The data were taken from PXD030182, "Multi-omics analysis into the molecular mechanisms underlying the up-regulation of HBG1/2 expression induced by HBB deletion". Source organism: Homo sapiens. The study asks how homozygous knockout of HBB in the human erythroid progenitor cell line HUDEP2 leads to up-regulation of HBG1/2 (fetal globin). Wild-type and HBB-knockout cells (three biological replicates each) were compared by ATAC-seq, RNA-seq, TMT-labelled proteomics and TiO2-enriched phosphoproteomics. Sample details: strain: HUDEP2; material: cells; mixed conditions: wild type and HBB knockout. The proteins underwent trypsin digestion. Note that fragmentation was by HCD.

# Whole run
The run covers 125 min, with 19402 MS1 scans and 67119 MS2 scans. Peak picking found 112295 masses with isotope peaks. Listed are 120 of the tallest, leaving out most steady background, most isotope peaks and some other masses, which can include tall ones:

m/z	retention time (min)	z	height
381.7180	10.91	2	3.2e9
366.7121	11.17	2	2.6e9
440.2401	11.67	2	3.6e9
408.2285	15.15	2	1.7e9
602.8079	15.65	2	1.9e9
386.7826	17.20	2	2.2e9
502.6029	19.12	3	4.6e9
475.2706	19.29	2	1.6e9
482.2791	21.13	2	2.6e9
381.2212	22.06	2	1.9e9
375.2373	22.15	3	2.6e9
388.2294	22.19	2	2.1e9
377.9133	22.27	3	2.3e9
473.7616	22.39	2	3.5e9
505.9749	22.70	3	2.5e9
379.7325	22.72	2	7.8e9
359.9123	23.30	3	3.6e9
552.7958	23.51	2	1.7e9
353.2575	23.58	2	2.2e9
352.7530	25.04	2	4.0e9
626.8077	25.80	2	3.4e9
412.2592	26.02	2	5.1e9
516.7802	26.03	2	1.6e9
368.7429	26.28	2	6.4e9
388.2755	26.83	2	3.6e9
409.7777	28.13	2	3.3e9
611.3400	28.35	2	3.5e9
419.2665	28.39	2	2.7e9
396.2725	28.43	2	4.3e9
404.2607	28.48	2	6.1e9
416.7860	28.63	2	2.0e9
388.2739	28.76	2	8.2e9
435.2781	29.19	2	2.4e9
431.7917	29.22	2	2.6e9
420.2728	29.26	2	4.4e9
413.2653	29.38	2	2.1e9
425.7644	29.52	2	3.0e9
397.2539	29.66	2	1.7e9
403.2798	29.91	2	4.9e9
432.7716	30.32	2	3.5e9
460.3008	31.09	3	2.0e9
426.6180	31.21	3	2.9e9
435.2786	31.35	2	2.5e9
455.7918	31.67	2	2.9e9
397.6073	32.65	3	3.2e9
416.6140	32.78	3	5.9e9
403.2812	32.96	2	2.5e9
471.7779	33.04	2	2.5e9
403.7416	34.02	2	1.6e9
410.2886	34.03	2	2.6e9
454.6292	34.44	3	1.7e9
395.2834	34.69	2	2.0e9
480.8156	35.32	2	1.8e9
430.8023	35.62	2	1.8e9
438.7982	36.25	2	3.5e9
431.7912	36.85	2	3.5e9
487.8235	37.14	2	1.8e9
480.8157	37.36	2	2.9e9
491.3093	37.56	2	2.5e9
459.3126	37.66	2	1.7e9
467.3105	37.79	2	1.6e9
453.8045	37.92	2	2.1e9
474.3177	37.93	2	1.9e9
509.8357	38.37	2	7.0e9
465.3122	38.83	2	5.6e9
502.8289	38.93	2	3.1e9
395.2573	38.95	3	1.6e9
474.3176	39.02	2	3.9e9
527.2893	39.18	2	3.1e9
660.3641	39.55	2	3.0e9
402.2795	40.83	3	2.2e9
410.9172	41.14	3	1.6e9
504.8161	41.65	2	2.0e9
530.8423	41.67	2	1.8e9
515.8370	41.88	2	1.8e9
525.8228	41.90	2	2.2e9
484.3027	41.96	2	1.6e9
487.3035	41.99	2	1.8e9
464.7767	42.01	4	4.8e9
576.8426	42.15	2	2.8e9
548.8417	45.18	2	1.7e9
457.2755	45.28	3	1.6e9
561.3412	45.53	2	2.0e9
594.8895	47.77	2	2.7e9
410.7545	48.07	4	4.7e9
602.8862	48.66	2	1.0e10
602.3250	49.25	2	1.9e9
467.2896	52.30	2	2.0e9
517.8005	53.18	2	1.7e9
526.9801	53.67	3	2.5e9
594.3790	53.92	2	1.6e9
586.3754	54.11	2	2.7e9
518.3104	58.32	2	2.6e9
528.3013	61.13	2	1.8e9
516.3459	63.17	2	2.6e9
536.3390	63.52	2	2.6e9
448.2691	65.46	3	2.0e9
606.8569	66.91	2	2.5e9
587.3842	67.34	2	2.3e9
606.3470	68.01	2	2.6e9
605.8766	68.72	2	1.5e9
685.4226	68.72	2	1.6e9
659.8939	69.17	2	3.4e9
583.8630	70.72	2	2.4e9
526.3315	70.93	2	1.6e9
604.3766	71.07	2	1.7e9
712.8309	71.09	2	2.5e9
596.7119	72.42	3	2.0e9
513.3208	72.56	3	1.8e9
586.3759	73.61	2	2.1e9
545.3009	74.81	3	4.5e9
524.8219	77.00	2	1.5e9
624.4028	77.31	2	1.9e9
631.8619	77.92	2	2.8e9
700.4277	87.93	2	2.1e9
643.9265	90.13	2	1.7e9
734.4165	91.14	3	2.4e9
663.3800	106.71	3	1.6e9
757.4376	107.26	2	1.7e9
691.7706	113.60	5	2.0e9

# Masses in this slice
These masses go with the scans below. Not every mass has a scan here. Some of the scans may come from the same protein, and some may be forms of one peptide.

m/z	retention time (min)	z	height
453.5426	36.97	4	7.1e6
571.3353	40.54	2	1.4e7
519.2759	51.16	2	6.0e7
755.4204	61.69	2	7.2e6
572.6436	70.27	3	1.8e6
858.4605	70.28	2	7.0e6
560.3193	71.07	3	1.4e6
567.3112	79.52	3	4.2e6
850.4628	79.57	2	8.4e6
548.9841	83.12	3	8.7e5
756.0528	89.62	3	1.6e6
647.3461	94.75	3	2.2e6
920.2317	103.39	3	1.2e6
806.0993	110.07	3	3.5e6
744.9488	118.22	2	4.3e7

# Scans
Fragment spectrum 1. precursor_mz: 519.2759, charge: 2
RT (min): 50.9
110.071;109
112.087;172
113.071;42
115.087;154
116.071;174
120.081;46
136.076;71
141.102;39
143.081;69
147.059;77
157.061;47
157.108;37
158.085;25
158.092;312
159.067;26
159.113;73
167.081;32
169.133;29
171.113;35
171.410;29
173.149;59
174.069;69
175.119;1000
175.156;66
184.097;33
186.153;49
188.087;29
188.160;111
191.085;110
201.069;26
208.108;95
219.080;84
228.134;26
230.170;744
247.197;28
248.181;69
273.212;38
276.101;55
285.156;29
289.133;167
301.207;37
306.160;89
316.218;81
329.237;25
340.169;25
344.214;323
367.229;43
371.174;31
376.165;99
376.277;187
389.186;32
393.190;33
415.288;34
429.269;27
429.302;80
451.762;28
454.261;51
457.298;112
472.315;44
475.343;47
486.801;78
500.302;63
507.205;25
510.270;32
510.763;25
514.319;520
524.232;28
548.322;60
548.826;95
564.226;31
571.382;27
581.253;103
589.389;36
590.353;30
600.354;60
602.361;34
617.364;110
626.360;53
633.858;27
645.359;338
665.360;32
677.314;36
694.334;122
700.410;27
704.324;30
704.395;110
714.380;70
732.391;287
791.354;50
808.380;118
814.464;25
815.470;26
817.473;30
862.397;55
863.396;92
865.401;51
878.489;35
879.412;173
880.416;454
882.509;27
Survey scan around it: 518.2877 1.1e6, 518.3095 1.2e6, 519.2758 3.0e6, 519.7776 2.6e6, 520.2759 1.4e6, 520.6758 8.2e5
Assignment: [TMT6plex]-NLGMSMR
Conf.: 99%
Source protein: Zinc finger matrin-type protein 2 (ZMAT2, Q96NC0)
Peak assignments: y1 = 175.12 | y2 = 306.16 | y3 = 393.19 | y4 = 524.23 | y5 = 581.25 | y6 = 694.33 | b1 = 344.21 | b2 = 457.30 | b3 = 514.32 | b4 = 645.36 | b5 = 732.39 | y1-18 = 157.11 | y1-17 = 158.09 | y2-17 = 289.13 | y3-17 = 376.17 | y4-17 = 507.21 | y5-17 = 564.23 | y6-17 = 677.31 | b5-18 = 714.38 | a1 = 316.22 | a2 = 429.30 | a4 = 617.36 | a5 = 704.40 | p-18^2 = 510.27 | p-17^2 = 510.76 | int LG = 171.11 | int MS-28 = 191.09 | int MS-18 = 201.07 | int MS = 219.08 | int GMS = 276.10 | int LGMS = 389.19 | imm R-17 = 112.09 | intact tag = 230.17

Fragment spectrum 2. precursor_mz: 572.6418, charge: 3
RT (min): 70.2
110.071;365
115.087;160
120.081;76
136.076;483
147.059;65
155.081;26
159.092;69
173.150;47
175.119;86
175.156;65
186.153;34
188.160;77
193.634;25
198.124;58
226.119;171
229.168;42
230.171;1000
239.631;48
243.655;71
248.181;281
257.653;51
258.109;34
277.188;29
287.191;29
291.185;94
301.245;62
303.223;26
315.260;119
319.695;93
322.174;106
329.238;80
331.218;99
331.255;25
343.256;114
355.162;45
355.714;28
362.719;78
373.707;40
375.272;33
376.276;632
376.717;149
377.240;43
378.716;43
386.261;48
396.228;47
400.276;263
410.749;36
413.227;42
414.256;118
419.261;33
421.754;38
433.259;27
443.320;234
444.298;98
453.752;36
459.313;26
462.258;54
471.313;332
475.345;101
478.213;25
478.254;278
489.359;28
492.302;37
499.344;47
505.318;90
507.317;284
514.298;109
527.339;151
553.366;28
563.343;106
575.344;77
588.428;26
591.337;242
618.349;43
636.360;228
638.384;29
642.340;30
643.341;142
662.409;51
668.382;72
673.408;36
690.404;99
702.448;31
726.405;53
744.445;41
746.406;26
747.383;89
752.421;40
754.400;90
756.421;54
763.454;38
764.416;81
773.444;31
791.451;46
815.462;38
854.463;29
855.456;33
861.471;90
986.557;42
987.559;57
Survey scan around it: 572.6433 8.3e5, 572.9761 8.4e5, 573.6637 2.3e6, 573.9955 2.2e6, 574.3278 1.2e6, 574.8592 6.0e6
Assignment: [TMT6plex]-TM[Oxidation]LYTPQEMK[TMT6plex]
Conf.: 99%
Source protein: RuvB-like 1 (RUVBL1, Q9Y265)
Peak assignments: y1 = 376.28 | y2 = 507.32 | y3 = 636.36 | y4 = 764.42 | y5 = 861.47 | b1 = 331.22 | b2 = 478.25 | b3 = 591.34 | b4 = 754.40 | b5 = 855.46 | y3-18 = 618.35 | y4-18 = 746.41 | y4-18^2 = 373.71 | b2-64 = 414.26 | b3-64 = 527.34 | b4-64 = 690.40 | b5-64 = 791.45 | a1 = 303.22 | a3 = 563.34 | a4 = 726.41 | int PQE = 355.16 | imm Y = 136.08 | intact tag = 230.17

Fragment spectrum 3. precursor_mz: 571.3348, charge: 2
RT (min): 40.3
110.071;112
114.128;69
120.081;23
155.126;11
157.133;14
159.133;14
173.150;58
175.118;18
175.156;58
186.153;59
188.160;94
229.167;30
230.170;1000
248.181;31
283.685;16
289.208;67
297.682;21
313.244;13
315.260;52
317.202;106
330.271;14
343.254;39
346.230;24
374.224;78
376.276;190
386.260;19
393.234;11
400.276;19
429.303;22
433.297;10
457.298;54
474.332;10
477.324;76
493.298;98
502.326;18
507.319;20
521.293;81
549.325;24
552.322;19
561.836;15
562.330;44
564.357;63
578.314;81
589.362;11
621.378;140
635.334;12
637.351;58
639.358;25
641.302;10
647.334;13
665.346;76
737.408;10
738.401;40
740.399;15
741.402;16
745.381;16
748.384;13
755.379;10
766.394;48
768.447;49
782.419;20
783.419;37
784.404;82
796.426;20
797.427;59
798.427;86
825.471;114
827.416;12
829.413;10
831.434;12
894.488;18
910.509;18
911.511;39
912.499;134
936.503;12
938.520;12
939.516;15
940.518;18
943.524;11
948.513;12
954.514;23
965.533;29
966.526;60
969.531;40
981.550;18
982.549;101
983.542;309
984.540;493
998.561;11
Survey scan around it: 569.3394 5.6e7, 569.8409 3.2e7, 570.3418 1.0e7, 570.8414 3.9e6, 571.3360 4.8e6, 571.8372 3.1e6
Assignment: [TMT6plex]-SGFGSTK[TMT6plex]
Conf.: 99%
Source protein: Zinc finger matrin-type protein 2 (ZMAT2, Q96NC0) (or a close relative)
Peak assignments: y1 = 376.28 | y2 = 477.32 | y3 = 564.36 | y4 = 621.38 | y5 = 768.45 | y6 = 825.47 | b1 = 317.20 | b2 = 374.22 | b3 = 521.29 | b4 = 578.31 | b5 = 665.35 | b6 = 766.39 | b5-18 = 647.33 | b6-18 = 748.38 | a1 = 289.21 | a2 = 346.23 | a3 = 493.30 | a5 = 637.35 | a6 = 738.40 | p-18^2 = 562.33 | imm F = 120.08 | intact tag = 230.17

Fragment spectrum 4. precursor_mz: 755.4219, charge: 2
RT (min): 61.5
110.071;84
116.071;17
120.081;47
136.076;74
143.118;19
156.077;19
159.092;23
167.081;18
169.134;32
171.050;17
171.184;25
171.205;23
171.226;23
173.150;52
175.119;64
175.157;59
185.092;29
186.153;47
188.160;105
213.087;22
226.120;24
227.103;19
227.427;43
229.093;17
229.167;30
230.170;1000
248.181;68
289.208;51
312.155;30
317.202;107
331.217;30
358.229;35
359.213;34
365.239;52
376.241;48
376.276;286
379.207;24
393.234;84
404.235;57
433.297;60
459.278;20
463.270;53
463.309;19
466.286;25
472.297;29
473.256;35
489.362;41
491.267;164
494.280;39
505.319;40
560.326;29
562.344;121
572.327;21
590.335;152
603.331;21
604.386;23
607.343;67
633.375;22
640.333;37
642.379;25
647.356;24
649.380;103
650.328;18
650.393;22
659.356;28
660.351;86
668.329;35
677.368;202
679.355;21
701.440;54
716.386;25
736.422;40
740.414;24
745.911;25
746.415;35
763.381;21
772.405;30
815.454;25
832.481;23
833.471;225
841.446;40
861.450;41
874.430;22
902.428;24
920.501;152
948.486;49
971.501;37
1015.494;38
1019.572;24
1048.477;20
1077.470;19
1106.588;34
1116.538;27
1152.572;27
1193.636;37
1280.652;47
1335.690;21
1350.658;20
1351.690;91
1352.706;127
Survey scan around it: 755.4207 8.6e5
Assignment: [TMT6plex]-SSSVSPSSWK[TMT6plex]
Conf.: 99%
Source protein: Chromosome alignment-maintaining phosphoprotein 1 (CHAMP1, Q96JM3)
Peak assignments: y1 = 376.28 | y3 = 649.38 | y4 = 736.42 | y5 = 833.47 | y6 = 920.50 | y7 = 1019.57 | y9 = 1193.64 | b1 = 317.20 | b2 = 404.24 | b3 = 491.27 | b4 = 590.34 | b5 = 677.37 | b7 = 861.45 | b8 = 948.49 | y5-18 = 815.45 | b3-18 = 473.26 | b4-18 = 572.33 | b5-18 = 659.36 | a1 = 289.21 | a2 = 376.24 | a3 = 463.27 | p-18^2 = 746.42 | imm W = 159.09 | intact tag = 230.17

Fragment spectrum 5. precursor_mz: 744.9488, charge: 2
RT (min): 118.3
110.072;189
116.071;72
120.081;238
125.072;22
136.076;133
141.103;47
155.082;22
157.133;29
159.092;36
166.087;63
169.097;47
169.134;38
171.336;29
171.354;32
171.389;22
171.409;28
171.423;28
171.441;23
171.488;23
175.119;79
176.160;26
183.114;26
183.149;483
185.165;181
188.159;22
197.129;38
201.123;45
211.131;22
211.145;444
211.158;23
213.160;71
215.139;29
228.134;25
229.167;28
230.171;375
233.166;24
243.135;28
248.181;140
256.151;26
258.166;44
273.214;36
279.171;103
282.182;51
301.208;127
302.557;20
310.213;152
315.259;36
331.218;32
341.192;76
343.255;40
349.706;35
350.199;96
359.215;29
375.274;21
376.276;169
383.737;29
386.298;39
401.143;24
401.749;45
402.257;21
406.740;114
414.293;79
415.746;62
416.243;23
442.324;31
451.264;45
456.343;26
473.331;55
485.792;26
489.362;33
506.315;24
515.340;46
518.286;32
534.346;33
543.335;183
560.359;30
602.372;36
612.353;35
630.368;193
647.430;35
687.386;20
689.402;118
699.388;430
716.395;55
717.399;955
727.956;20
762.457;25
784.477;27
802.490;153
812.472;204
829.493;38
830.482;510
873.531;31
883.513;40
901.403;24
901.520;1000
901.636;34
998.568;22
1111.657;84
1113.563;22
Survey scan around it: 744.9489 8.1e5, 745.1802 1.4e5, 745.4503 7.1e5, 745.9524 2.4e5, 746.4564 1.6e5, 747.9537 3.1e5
Assignment: [TMT6plex]-ALESSIAPIVIF
Conf.: 99%
Source protein: RuvB-like 1 (RUVBL1, Q9Y265)
Peak assignments: y1 = 166.09 | y2 = 279.17 | b1 = 301.21 | b2 = 414.29 | b3 = 543.34 | b4 = 630.37 | b5 = 717.40 | b6 = 830.48 | b7 = 901.52 | b8 = 998.57 | b9 = 1111.66 | b4-18 = 612.35 | b5-18 = 699.39 | b6-18 = 812.47 | b7-18 = 883.51 | a1 = 273.21 | a2 = 386.30 | a3 = 515.34 | a4 = 602.37 | a5 = 689.40 | a6 = 802.49 | a7 = 873.53 | int AP-28 = 141.10 | int AP = 169.10 | int SI-18 = 183.11 | int PI-28 = 183.15 | int IV-28 = 185.17 | int SI = 201.12 | int PI = 211.15 | int IV = 213.16 | int LE-28 = 215.14 | int LE = 243.14 | int IAP = 282.18 | int PIV = 310.21 | imm F = 120.08 | intact tag = 230.17

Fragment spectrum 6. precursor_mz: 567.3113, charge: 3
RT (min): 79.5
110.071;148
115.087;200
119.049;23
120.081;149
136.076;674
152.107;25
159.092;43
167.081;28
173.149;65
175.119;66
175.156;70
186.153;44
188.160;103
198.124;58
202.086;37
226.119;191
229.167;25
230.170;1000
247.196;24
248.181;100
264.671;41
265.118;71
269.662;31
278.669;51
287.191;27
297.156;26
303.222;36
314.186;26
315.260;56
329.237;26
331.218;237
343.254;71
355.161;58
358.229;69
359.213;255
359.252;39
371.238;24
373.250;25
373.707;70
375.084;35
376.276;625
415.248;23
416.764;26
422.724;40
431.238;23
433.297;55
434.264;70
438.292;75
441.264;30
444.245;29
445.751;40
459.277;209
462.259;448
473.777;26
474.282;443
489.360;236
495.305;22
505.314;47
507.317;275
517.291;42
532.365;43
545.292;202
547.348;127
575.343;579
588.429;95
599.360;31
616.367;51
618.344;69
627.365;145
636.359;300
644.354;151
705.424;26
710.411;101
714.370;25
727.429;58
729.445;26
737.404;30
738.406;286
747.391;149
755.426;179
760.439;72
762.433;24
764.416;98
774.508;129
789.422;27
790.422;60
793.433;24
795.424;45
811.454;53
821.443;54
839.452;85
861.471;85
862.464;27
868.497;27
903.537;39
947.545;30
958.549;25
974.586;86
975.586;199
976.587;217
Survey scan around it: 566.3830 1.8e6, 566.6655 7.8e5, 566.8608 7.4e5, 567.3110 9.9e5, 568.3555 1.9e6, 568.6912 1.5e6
Relative to scan 2, the neutral mass is about 15.99 Da lighter. Shared peaks include that scan's b1, y1, y2, y3, y4 and y5. Shifted by that mass: scan 2's b2 to 462.26, b3 to 575.34, b4 to 738.41, b5 to 839.45.
Assignment: [TMT6plex]-TMLYTPQEMK[TMT6plex]
Conf.: 99%
Source protein: RuvB-like 1 (RUVBL1, Q9Y265)
Peak assignments: y1 = 376.28 | y2 = 507.32 | y3 = 636.36 | y4 = 764.42 | y5 = 861.47 | y5^2 = 431.24 | b1 = 331.22 | b2 = 462.26 | b3 = 575.34 | b4 = 738.41 | b5 = 839.45 | y1-17 = 359.25 | y3-18 = 618.34 | y4-17 = 747.39 | y4-18^2 = 373.71 | y5-17^2 = 422.72 | b2-18 = 444.25 | b5-18 = 821.44 | a1 = 303.22 | a2 = 434.26 | a3 = 547.35 | a4 = 710.41 | a5 = 811.45 | int PQE = 355.16 | imm Y = 136.08 | intact tag = 230.17

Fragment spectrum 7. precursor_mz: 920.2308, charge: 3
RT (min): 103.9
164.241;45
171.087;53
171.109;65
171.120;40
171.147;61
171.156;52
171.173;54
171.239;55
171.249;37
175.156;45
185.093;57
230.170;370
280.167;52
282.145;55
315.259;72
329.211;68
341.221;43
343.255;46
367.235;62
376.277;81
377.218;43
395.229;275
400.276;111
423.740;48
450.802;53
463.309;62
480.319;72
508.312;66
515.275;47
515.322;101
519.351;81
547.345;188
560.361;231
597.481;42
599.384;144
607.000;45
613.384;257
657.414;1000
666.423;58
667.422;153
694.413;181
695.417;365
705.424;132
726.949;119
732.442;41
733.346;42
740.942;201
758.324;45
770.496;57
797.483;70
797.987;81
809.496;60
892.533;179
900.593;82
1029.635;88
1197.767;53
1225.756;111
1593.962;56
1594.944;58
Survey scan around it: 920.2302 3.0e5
Assignment: [TMT6plex]-ALEK[TMT6plex]EPVPSALPPSLIPPSK[TMT6plex] at M+1
Conf.: 98%
Source protein: Epidermal growth factor receptor substrate 15-like 1 (EPS15L1, Q9UBC2)
Peak assignments: y1 = 376.28 | y2 = 463.31 | y3 = 560.36 | y4 = 657.41 | y4^2 = 329.21 | y5 = 770.50 | b4 = 900.59 | b4^2 = 450.80 | b5 = 1029.64 | b5^2 = 515.32 | b7 = 1225.76 | b7^2 = 613.38 | b9^2 = 705.42 | b10^2 = 740.94 | b11 = 1593.96 | b11^2 = 797.48 | a7 = 1197.77 | int PS = 185.09 | int PPS = 282.15 | int LPPS = 395.23 | int PPSLI = 508.31 | intact tag = 230.17 | b11^2 M+1 = 797.99

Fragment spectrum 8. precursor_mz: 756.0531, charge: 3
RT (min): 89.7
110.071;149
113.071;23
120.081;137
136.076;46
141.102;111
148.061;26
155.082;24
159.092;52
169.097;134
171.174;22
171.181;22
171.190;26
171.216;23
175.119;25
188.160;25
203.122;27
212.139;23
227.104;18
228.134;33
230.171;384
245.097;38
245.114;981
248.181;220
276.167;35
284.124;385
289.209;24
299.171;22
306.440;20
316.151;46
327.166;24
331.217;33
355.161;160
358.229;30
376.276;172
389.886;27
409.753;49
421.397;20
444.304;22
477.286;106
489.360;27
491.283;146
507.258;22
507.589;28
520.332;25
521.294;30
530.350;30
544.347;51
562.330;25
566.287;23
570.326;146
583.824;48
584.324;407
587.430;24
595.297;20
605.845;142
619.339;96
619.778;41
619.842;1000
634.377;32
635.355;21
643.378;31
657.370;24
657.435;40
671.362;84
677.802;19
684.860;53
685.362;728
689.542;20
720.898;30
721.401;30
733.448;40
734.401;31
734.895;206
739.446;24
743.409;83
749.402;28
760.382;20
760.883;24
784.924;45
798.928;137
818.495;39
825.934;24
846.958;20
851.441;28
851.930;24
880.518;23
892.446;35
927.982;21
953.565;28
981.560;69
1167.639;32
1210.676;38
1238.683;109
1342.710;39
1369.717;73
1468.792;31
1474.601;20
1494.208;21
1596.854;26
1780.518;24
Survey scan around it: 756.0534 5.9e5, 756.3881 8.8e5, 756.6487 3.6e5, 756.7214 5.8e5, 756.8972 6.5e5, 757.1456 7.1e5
Assignment: [+229.1629]-K[+229.1629]GC[+71.0371]YWAMVQAPADAPE
Conf.: 90%
Source protein: Antigen peptide transporter 1 (TAP1, Q03518)
Peak assignments: y1 = 148.06 | y2 = 245.11 | y3 = 316.15 | b1 = 587.43 | b3 = 818.50 | b3^2 = 409.75 | b4 = 981.56 | b4^2 = 491.28 | b5 = 1167.64 | b5^2 = 584.32 | b6 = 1238.68 | b6^2 = 619.84 | b7 = 1369.72 | b7^2 = 685.36 | b8 = 1468.79 | b8^2 = 734.90 | b9 = 1596.85 | b9^2 = 798.93 | y2-18 = 227.10 | b10-17^2 = 825.93 | a4 = 953.57 | a6 = 1210.68 | int AP-28 = 141.10 | int AP = 169.10 | int VQ = 228.13 | int PAD = 284.12 | int VQA = 299.17 | int APAD = 355.16 | imm Y = 136.08 | imm W = 159.09 | intact tag = 230.17

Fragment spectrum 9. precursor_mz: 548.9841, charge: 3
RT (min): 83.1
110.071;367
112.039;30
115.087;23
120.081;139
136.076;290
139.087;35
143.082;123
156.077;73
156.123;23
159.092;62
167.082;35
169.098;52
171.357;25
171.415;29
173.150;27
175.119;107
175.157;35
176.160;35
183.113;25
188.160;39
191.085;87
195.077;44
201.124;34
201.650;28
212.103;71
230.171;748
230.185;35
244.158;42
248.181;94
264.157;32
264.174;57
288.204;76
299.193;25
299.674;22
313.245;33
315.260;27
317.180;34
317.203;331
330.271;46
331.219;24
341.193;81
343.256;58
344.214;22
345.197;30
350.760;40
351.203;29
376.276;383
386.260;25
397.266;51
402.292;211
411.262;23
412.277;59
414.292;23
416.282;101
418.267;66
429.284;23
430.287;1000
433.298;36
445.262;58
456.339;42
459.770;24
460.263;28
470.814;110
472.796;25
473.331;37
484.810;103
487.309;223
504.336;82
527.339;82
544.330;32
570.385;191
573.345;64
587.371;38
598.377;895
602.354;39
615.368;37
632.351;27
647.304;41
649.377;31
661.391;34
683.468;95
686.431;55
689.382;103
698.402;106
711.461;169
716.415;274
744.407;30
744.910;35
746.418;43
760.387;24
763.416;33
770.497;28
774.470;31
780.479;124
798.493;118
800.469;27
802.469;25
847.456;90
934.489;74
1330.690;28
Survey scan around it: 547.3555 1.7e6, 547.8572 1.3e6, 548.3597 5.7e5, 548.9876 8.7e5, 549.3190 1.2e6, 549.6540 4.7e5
Assignment: [TMT6plex]-SIPALSMET[Dehydrated]QK[TMT6plex]
Conf.: 75%
Competing matches: [TMT6plex]-SIPALSME[Dehydrated]TQK[TMT6plex], 15%
The fragments leave the site open.
Source protein: Chromosome alignment-maintaining phosphoprotein 1 (CHAMP1, Q96JM3)
Peak assignments, taking the likeliest candidate: y1 = 376.28 | y2 = 504.34 | y3 = 587.37 | y4 = 716.42 | y5 = 847.46 | y6 = 934.49 | b1 = 317.20 | b2 = 430.29 | b3 = 527.34 | b4 = 598.38 | b5 = 711.46 | b6 = 798.49 | y2-17 = 487.31 | y2-17^2 = 244.16 | y4-18 = 698.40 | b2-18 = 412.28 | b6-18 = 780.48 | a2 = 402.29 | a4 = 570.39 | a5 = 683.47 | a6 = 770.50 | int PA = 169.10 | int LS-18 = 183.11 | int LS = 201.12 | int T[Dehydrated]Q = 212.10 | intact tag = 230.17

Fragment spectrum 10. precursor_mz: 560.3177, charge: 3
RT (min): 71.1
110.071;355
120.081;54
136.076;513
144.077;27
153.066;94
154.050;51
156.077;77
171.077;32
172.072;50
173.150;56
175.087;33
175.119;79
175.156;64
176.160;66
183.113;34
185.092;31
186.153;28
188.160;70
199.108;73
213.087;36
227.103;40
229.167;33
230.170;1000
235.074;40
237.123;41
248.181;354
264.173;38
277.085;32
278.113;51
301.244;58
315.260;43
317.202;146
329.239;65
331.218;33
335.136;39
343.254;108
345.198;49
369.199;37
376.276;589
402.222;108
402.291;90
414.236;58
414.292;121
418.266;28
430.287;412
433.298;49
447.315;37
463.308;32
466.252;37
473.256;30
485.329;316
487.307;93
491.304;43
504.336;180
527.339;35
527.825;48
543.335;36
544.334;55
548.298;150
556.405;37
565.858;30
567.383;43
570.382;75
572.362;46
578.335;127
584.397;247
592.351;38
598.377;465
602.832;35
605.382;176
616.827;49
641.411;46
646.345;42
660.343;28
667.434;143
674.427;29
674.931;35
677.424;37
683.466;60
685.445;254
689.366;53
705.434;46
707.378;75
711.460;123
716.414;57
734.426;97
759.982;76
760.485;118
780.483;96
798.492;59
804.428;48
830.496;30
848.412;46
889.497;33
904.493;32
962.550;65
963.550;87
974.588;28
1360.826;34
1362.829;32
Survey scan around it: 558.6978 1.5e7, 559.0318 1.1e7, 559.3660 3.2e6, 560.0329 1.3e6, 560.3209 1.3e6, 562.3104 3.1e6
Assignment: [TMT6plex]-SIPALSM[Oxidation]ETQK[TMT6plex]
Conf.: 90%
Source protein: Chromosome alignment-maintaining phosphoprotein 1 (CHAMP1, Q96JM3)
Peak assignments: y1 = 376.28 | y2 = 504.34 | y3 = 605.38 | y4 = 734.43 | b1 = 317.20 | b2 = 430.29 | b3 = 527.34 | b4 = 598.38 | b5 = 711.46 | b6 = 798.49 | y2-17 = 487.31 | y4-18 = 716.41 | y6-64 = 904.49 | y9-17^2 = 616.83 | b6-18 = 780.48 | a2 = 402.29 | a4 = 570.38 | a5 = 683.47 | intact tag = 230.17

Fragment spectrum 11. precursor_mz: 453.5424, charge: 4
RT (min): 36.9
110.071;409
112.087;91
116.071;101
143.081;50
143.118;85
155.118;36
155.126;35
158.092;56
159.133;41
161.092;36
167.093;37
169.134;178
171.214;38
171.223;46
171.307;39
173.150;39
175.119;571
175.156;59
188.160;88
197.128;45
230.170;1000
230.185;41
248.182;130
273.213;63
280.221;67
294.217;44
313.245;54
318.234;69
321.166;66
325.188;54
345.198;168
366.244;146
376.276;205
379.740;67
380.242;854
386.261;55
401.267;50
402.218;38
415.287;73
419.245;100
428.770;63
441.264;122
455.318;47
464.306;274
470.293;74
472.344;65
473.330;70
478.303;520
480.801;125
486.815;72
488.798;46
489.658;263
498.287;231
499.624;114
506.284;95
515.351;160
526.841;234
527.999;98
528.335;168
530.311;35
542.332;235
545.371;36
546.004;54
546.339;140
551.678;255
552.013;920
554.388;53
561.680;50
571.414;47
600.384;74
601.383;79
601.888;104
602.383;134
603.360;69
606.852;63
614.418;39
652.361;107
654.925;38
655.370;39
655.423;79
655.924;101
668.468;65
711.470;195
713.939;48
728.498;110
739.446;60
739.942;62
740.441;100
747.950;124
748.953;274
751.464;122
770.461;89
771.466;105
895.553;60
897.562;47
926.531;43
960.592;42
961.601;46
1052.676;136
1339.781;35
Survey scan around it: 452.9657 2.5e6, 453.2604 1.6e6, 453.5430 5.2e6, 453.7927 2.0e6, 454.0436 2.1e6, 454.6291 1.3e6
Assignment: [TMT6plex]-DGK[TMT6plex]PVQPVK[TMT6plex]R
Conf.: 99%
Source protein: Zinc finger matrin-type protein 2 (ZMAT2, Q96NC0)
Peak assignments: y1 = 175.12 | y4 = 728.50 | y7 = 1052.68 | y7^2 = 526.84 | y9^3 = 489.66 | b1 = 345.20 | b2 = 402.22 | b3^2 = 380.24 | b4^2 = 428.77 | b5^2 = 478.30 | b6^2 = 542.33 | y1-17 = 158.09 | y2-17 = 515.35 | y3-17 = 614.42 | y4-17 = 711.47 | int PVQ = 325.19 | int K[TMT6plex]PV = 554.39 | imm R-17 = 112.09 | intact tag = 230.17

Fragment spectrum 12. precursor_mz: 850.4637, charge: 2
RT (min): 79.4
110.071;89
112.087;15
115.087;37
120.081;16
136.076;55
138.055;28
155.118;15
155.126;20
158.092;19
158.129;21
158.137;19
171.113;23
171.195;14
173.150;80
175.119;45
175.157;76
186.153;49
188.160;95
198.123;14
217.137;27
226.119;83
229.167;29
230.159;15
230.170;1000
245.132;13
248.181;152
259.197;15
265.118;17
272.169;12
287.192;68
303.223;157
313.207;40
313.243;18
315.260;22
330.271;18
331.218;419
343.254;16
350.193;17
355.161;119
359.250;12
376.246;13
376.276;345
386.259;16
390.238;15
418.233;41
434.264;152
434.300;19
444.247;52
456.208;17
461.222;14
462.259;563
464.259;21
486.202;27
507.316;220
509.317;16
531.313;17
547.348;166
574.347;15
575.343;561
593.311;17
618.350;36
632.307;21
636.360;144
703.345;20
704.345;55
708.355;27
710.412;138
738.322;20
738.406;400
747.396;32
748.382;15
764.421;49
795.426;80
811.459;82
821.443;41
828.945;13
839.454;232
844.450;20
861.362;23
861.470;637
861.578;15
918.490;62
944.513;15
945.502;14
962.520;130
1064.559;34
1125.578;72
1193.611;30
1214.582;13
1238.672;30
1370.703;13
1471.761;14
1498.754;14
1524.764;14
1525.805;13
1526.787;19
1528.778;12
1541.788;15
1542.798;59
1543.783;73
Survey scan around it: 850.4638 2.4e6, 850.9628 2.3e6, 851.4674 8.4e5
The same neutral mass as scan 6, in a different charge state and at about the same time. Recurring here: that scan's b3, b4, b5, y1, y2, y3, y4 and y5.
Assignment: [TMT6plex]-TMLYTPQEMK[TMT6plex]
Conf.: 99%
Source protein: RuvB-like 1 (RUVBL1, Q9Y265)
Peak assignments: y1 = 376.28 | y2 = 507.32 | y3 = 636.36 | y4 = 764.42 | y5 = 861.47 | y6 = 962.52 | y7 = 1125.58 | y8 = 1238.67 | b1 = 331.22 | b2 = 462.26 | b3 = 575.34 | b4 = 738.41 | b5 = 839.45 | b7 = 1064.56 | b8 = 1193.61 | y1-17 = 359.25 | y3-18 = 618.35 | y4-17 = 747.40 | y5-17 = 844.45 | y6-18 = 944.51 | b2-18 = 444.25 | b5-18 = 821.44 | b6-18 = 918.49 | a1 = 303.22 | a2 = 434.26 | a3 = 547.35 | a4 = 710.41 | a5 = 811.46 | int PQ-28 = 198.12 | int ML-28 = 217.14 | int PQ = 226.12 | int ML = 245.13 | int YT = 265.12 | int PQE = 355.16 | int TPQE = 456.21 | int PQEM = 486.20 | imm Y = 136.08 | intact tag = 230.17

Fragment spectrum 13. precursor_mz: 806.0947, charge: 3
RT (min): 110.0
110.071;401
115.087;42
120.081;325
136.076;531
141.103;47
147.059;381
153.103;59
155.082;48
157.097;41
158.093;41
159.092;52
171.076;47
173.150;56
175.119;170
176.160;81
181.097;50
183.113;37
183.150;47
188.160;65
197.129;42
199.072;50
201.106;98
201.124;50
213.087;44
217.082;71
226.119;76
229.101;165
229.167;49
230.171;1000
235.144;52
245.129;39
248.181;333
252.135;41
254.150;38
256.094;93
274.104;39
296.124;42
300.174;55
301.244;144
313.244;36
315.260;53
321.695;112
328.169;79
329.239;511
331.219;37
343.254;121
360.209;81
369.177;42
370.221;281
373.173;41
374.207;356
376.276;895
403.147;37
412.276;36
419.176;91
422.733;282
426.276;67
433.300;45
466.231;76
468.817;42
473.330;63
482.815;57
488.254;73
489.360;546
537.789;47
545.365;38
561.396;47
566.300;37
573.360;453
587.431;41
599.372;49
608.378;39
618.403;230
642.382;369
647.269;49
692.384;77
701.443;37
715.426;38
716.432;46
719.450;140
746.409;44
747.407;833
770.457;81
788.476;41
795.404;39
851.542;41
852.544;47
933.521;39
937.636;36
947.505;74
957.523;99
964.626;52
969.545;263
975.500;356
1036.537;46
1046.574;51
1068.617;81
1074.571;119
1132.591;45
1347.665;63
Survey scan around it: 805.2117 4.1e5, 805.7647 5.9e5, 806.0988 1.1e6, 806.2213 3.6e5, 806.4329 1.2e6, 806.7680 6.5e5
Assignment: [+229.1629]-VPFC[+71.0371]PMVGSEVYSTEIK[+229.1629] at M+1
Conf.: 90%
Source protein: RuvB-like 1 (RUVBL1, Q9Y265)
Peak assignments: y1 = 376.28 | y2 = 489.36 | y3 = 618.40 | y4 = 719.45 | y6 = 969.55 | y7 = 1068.62 | b1 = 329.24 | b3 = 573.36 | b4 = 747.41 | b6 = 975.50 | b7 = 1074.57 | b10 = 1347.67 | y4-18 = 701.44 | y5-18 = 788.48 | a1 = 301.24 | a3 = 545.37 | a6 = 947.51 | a7 = 1046.57 | int VG = 157.10 | int SE-18 = 199.07 | int PM-28 = 201.11 | int SE = 217.08 | int PM = 229.10 | int PF = 245.13 | int GSE-18 = 256.09 | int GSE = 274.10 | int PMV = 328.17 | int VGSE = 373.17 | int C[+71.0371]PM = 403.15 | int PFC[+71.0371] = 419.18 | int PFC[+71.0371]PM = 647.27 | imm F = 120.08 | imm Y = 136.08 | intact tag = 230.17

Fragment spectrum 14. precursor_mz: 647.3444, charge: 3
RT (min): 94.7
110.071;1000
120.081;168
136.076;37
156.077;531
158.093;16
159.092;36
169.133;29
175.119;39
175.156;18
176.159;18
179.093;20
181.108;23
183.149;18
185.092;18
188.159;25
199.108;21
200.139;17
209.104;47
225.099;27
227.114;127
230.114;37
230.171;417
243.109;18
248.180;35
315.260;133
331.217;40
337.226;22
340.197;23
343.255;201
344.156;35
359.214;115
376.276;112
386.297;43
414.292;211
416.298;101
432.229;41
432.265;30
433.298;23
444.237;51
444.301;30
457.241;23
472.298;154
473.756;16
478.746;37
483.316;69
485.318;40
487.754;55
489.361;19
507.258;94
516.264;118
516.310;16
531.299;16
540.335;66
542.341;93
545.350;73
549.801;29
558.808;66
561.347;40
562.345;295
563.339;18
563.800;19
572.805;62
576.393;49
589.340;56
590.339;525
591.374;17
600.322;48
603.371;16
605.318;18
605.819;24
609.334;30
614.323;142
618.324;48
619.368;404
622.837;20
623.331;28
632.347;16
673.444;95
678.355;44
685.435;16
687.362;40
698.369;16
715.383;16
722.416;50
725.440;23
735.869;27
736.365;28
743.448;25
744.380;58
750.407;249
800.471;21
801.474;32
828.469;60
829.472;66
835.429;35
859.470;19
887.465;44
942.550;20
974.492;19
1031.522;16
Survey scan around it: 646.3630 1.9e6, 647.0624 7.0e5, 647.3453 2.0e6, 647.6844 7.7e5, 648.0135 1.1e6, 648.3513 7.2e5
Assignment: [TMT6plex]-EIFMHSGLTQNLLAH
Conf.: 99%
Source protein: Epidermal growth factor receptor substrate 15-like 1 (EPS15L1, Q9UBC2)
Peak assignments: y1 = 156.08 | y2 = 227.11 | y3 = 340.20 | b1 = 359.21 | b2 = 472.30 | b3 = 619.37 | b4 = 750.41 | b5 = 887.47 | b5^2 = 444.24 | b6 = 974.49 | b6^2 = 487.75 | b7 = 1031.52 | b7^2 = 516.26 | b8^2 = 572.81 | b9^2 = 623.33 | b10^2 = 687.36 | b11^2 = 744.38 | y2-18 = 209.10 | y6-17 = 678.36 | b6-18^2 = 478.75 | b7-18^2 = 507.26 | b8-18^2 = 563.80 | b9-18^2 = 614.32 | b11-17^2 = 735.87 | a1 = 331.22 | a2 = 444.30 | a3 = 591.37 | a4 = 722.42 | a5 = 859.47 | int HS = 225.10 | int TQ = 230.11 | int QN = 243.11 | int TQN = 344.16 | int LTQN = 457.24 | imm H = 110.07 | imm F = 120.08 | intact tag = 230.17 | b11-17^2 M+1 = 736.37

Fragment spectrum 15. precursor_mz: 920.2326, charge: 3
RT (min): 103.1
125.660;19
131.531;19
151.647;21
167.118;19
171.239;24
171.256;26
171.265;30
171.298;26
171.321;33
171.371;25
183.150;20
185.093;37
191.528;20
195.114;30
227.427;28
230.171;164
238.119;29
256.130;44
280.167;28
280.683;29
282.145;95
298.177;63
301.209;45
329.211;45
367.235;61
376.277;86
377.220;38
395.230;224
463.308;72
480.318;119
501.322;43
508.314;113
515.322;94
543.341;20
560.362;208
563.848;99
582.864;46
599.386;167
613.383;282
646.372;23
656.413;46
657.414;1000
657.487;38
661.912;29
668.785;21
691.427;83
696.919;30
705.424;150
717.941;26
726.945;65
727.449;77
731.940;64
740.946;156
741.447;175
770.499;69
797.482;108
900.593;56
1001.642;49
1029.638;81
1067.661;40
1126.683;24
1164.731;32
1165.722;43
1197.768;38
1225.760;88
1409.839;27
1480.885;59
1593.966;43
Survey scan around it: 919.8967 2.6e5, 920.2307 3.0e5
Assignment: [TMT6plex]-ALEK[TMT6plex]EPVPSALPPSLIPPSK[TMT6plex] at M+1
Conf.: 99%
Source protein: Epidermal growth factor receptor substrate 15-like 1 (EPS15L1, Q9UBC2)
Peak assignments: y1 = 376.28 | y2 = 463.31 | y3 = 560.36 | y3^2 = 280.68 | y4 = 657.41 | y4^2 = 329.21 | y5 = 770.50 | y8 = 1067.66 | y9 = 1164.73 | y9^2 = 582.86 | b1 = 301.21 | b3 = 543.34 | b4 = 900.59 | b5 = 1029.64 | b5^2 = 515.32 | b6 = 1126.68 | b6^2 = 563.85 | b7 = 1225.76 | b7^2 = 613.38 | b8^2 = 661.91 | b9 = 1409.84 | b9^2 = 705.42 | b10 = 1480.89 | b10^2 = 740.95 | b11 = 1593.97 | b11^2 = 797.48 | b9-17^2 = 696.92 | b10-18^2 = 731.94 | a5 = 1001.64 | a7 = 1197.77 | int PP-28 = 167.12 | int PS = 185.09 | int PP = 195.11 | int PSA-18 = 238.12 | int PSA = 256.13 | int PSL-18 = 280.17 | int PPS = 282.15 | int PSL = 298.18 | int LPPS = 395.23 | int PPSLI = 508.31 | intact tag = 230.17 | b10^2 M+1 = 741.45

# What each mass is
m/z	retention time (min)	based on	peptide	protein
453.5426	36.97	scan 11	[TMT6plex]-DGK[TMT6plex]PVQPVK[TMT6plex]R	ZMAT2
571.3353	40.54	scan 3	[TMT6plex]-SGFGSTK[TMT6plex]	ZMAT2 (or a close relative)
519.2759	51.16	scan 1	[TMT6plex]-NLGMSMR	ZMAT2
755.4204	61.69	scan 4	[TMT6plex]-SSSVSPSSWK[TMT6plex]	CHAMP1
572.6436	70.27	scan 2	[TMT6plex]-TM[Oxidation]LYTPQEMK[TMT6plex]	RUVBL1
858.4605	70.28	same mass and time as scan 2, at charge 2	[TMT6plex]-TM[Oxidation]LYTPQEMK[TMT6plex]	RUVBL1
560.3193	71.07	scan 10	[TMT6plex]-SIPALSM[Oxidation]ETQK[TMT6plex]	CHAMP1
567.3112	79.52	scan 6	[TMT6plex]-TMLYTPQEMK[TMT6plex]	RUVBL1
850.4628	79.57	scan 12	[TMT6plex]-TMLYTPQEMK[TMT6plex]	RUVBL1
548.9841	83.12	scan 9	[TMT6plex]-SIPALSMET[Dehydrated]QK[TMT6plex] (site uncertain)	CHAMP1
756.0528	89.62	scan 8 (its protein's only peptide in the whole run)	[+229.1629]-K[+229.1629]GC[+71.0371]YWAMVQAPADAPE	TAP1 (rests on one peptide)
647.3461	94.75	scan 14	[TMT6plex]-EIFMHSGLTQNLLAH	EPS15L1
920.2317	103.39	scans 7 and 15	[TMT6plex]-ALEK[TMT6plex]EPVPSALPPSLIPPSK[TMT6plex] at M+1	EPS15L1
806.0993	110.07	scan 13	[+229.1629]-VPFC[+71.0371]PMVGSEVYSTEIK[+229.1629] at M+1	RUVBL1
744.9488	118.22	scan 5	[TMT6plex]-ALESSIAPIVIF	RUVBL1

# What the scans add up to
- Scans 1, 3 and 11: 3 peptides of Zinc finger matrin-type protein 2 (ZMAT2, Q96NC0). These scans cover residues 37-46, 107-113 and 190-196 of its 199 residues. 1 of the peptides could also come from a close relative.
- Scans 2, 5, 6, 12 and 13: 3 peptides of RuvB-like 1 (RUVBL1, Q9Y265). These scans cover residues 91-107, 318-329 and 363-372 of its 456 residues.
- Scans 4, 9 and 10: 2 peptides of Chromosome alignment-maintaining phosphoprotein 1 (CHAMP1, Q96JM3). These scans cover residues 126-136 and 372-381 of its 812 residues.
- Scans 7, 14 and 15: 2 peptides of Epidermal growth factor receptor substrate 15-like 1 (EPS15L1, Q9UBC2). These scans cover residues 194-213 and 301-315 of its 864 residues.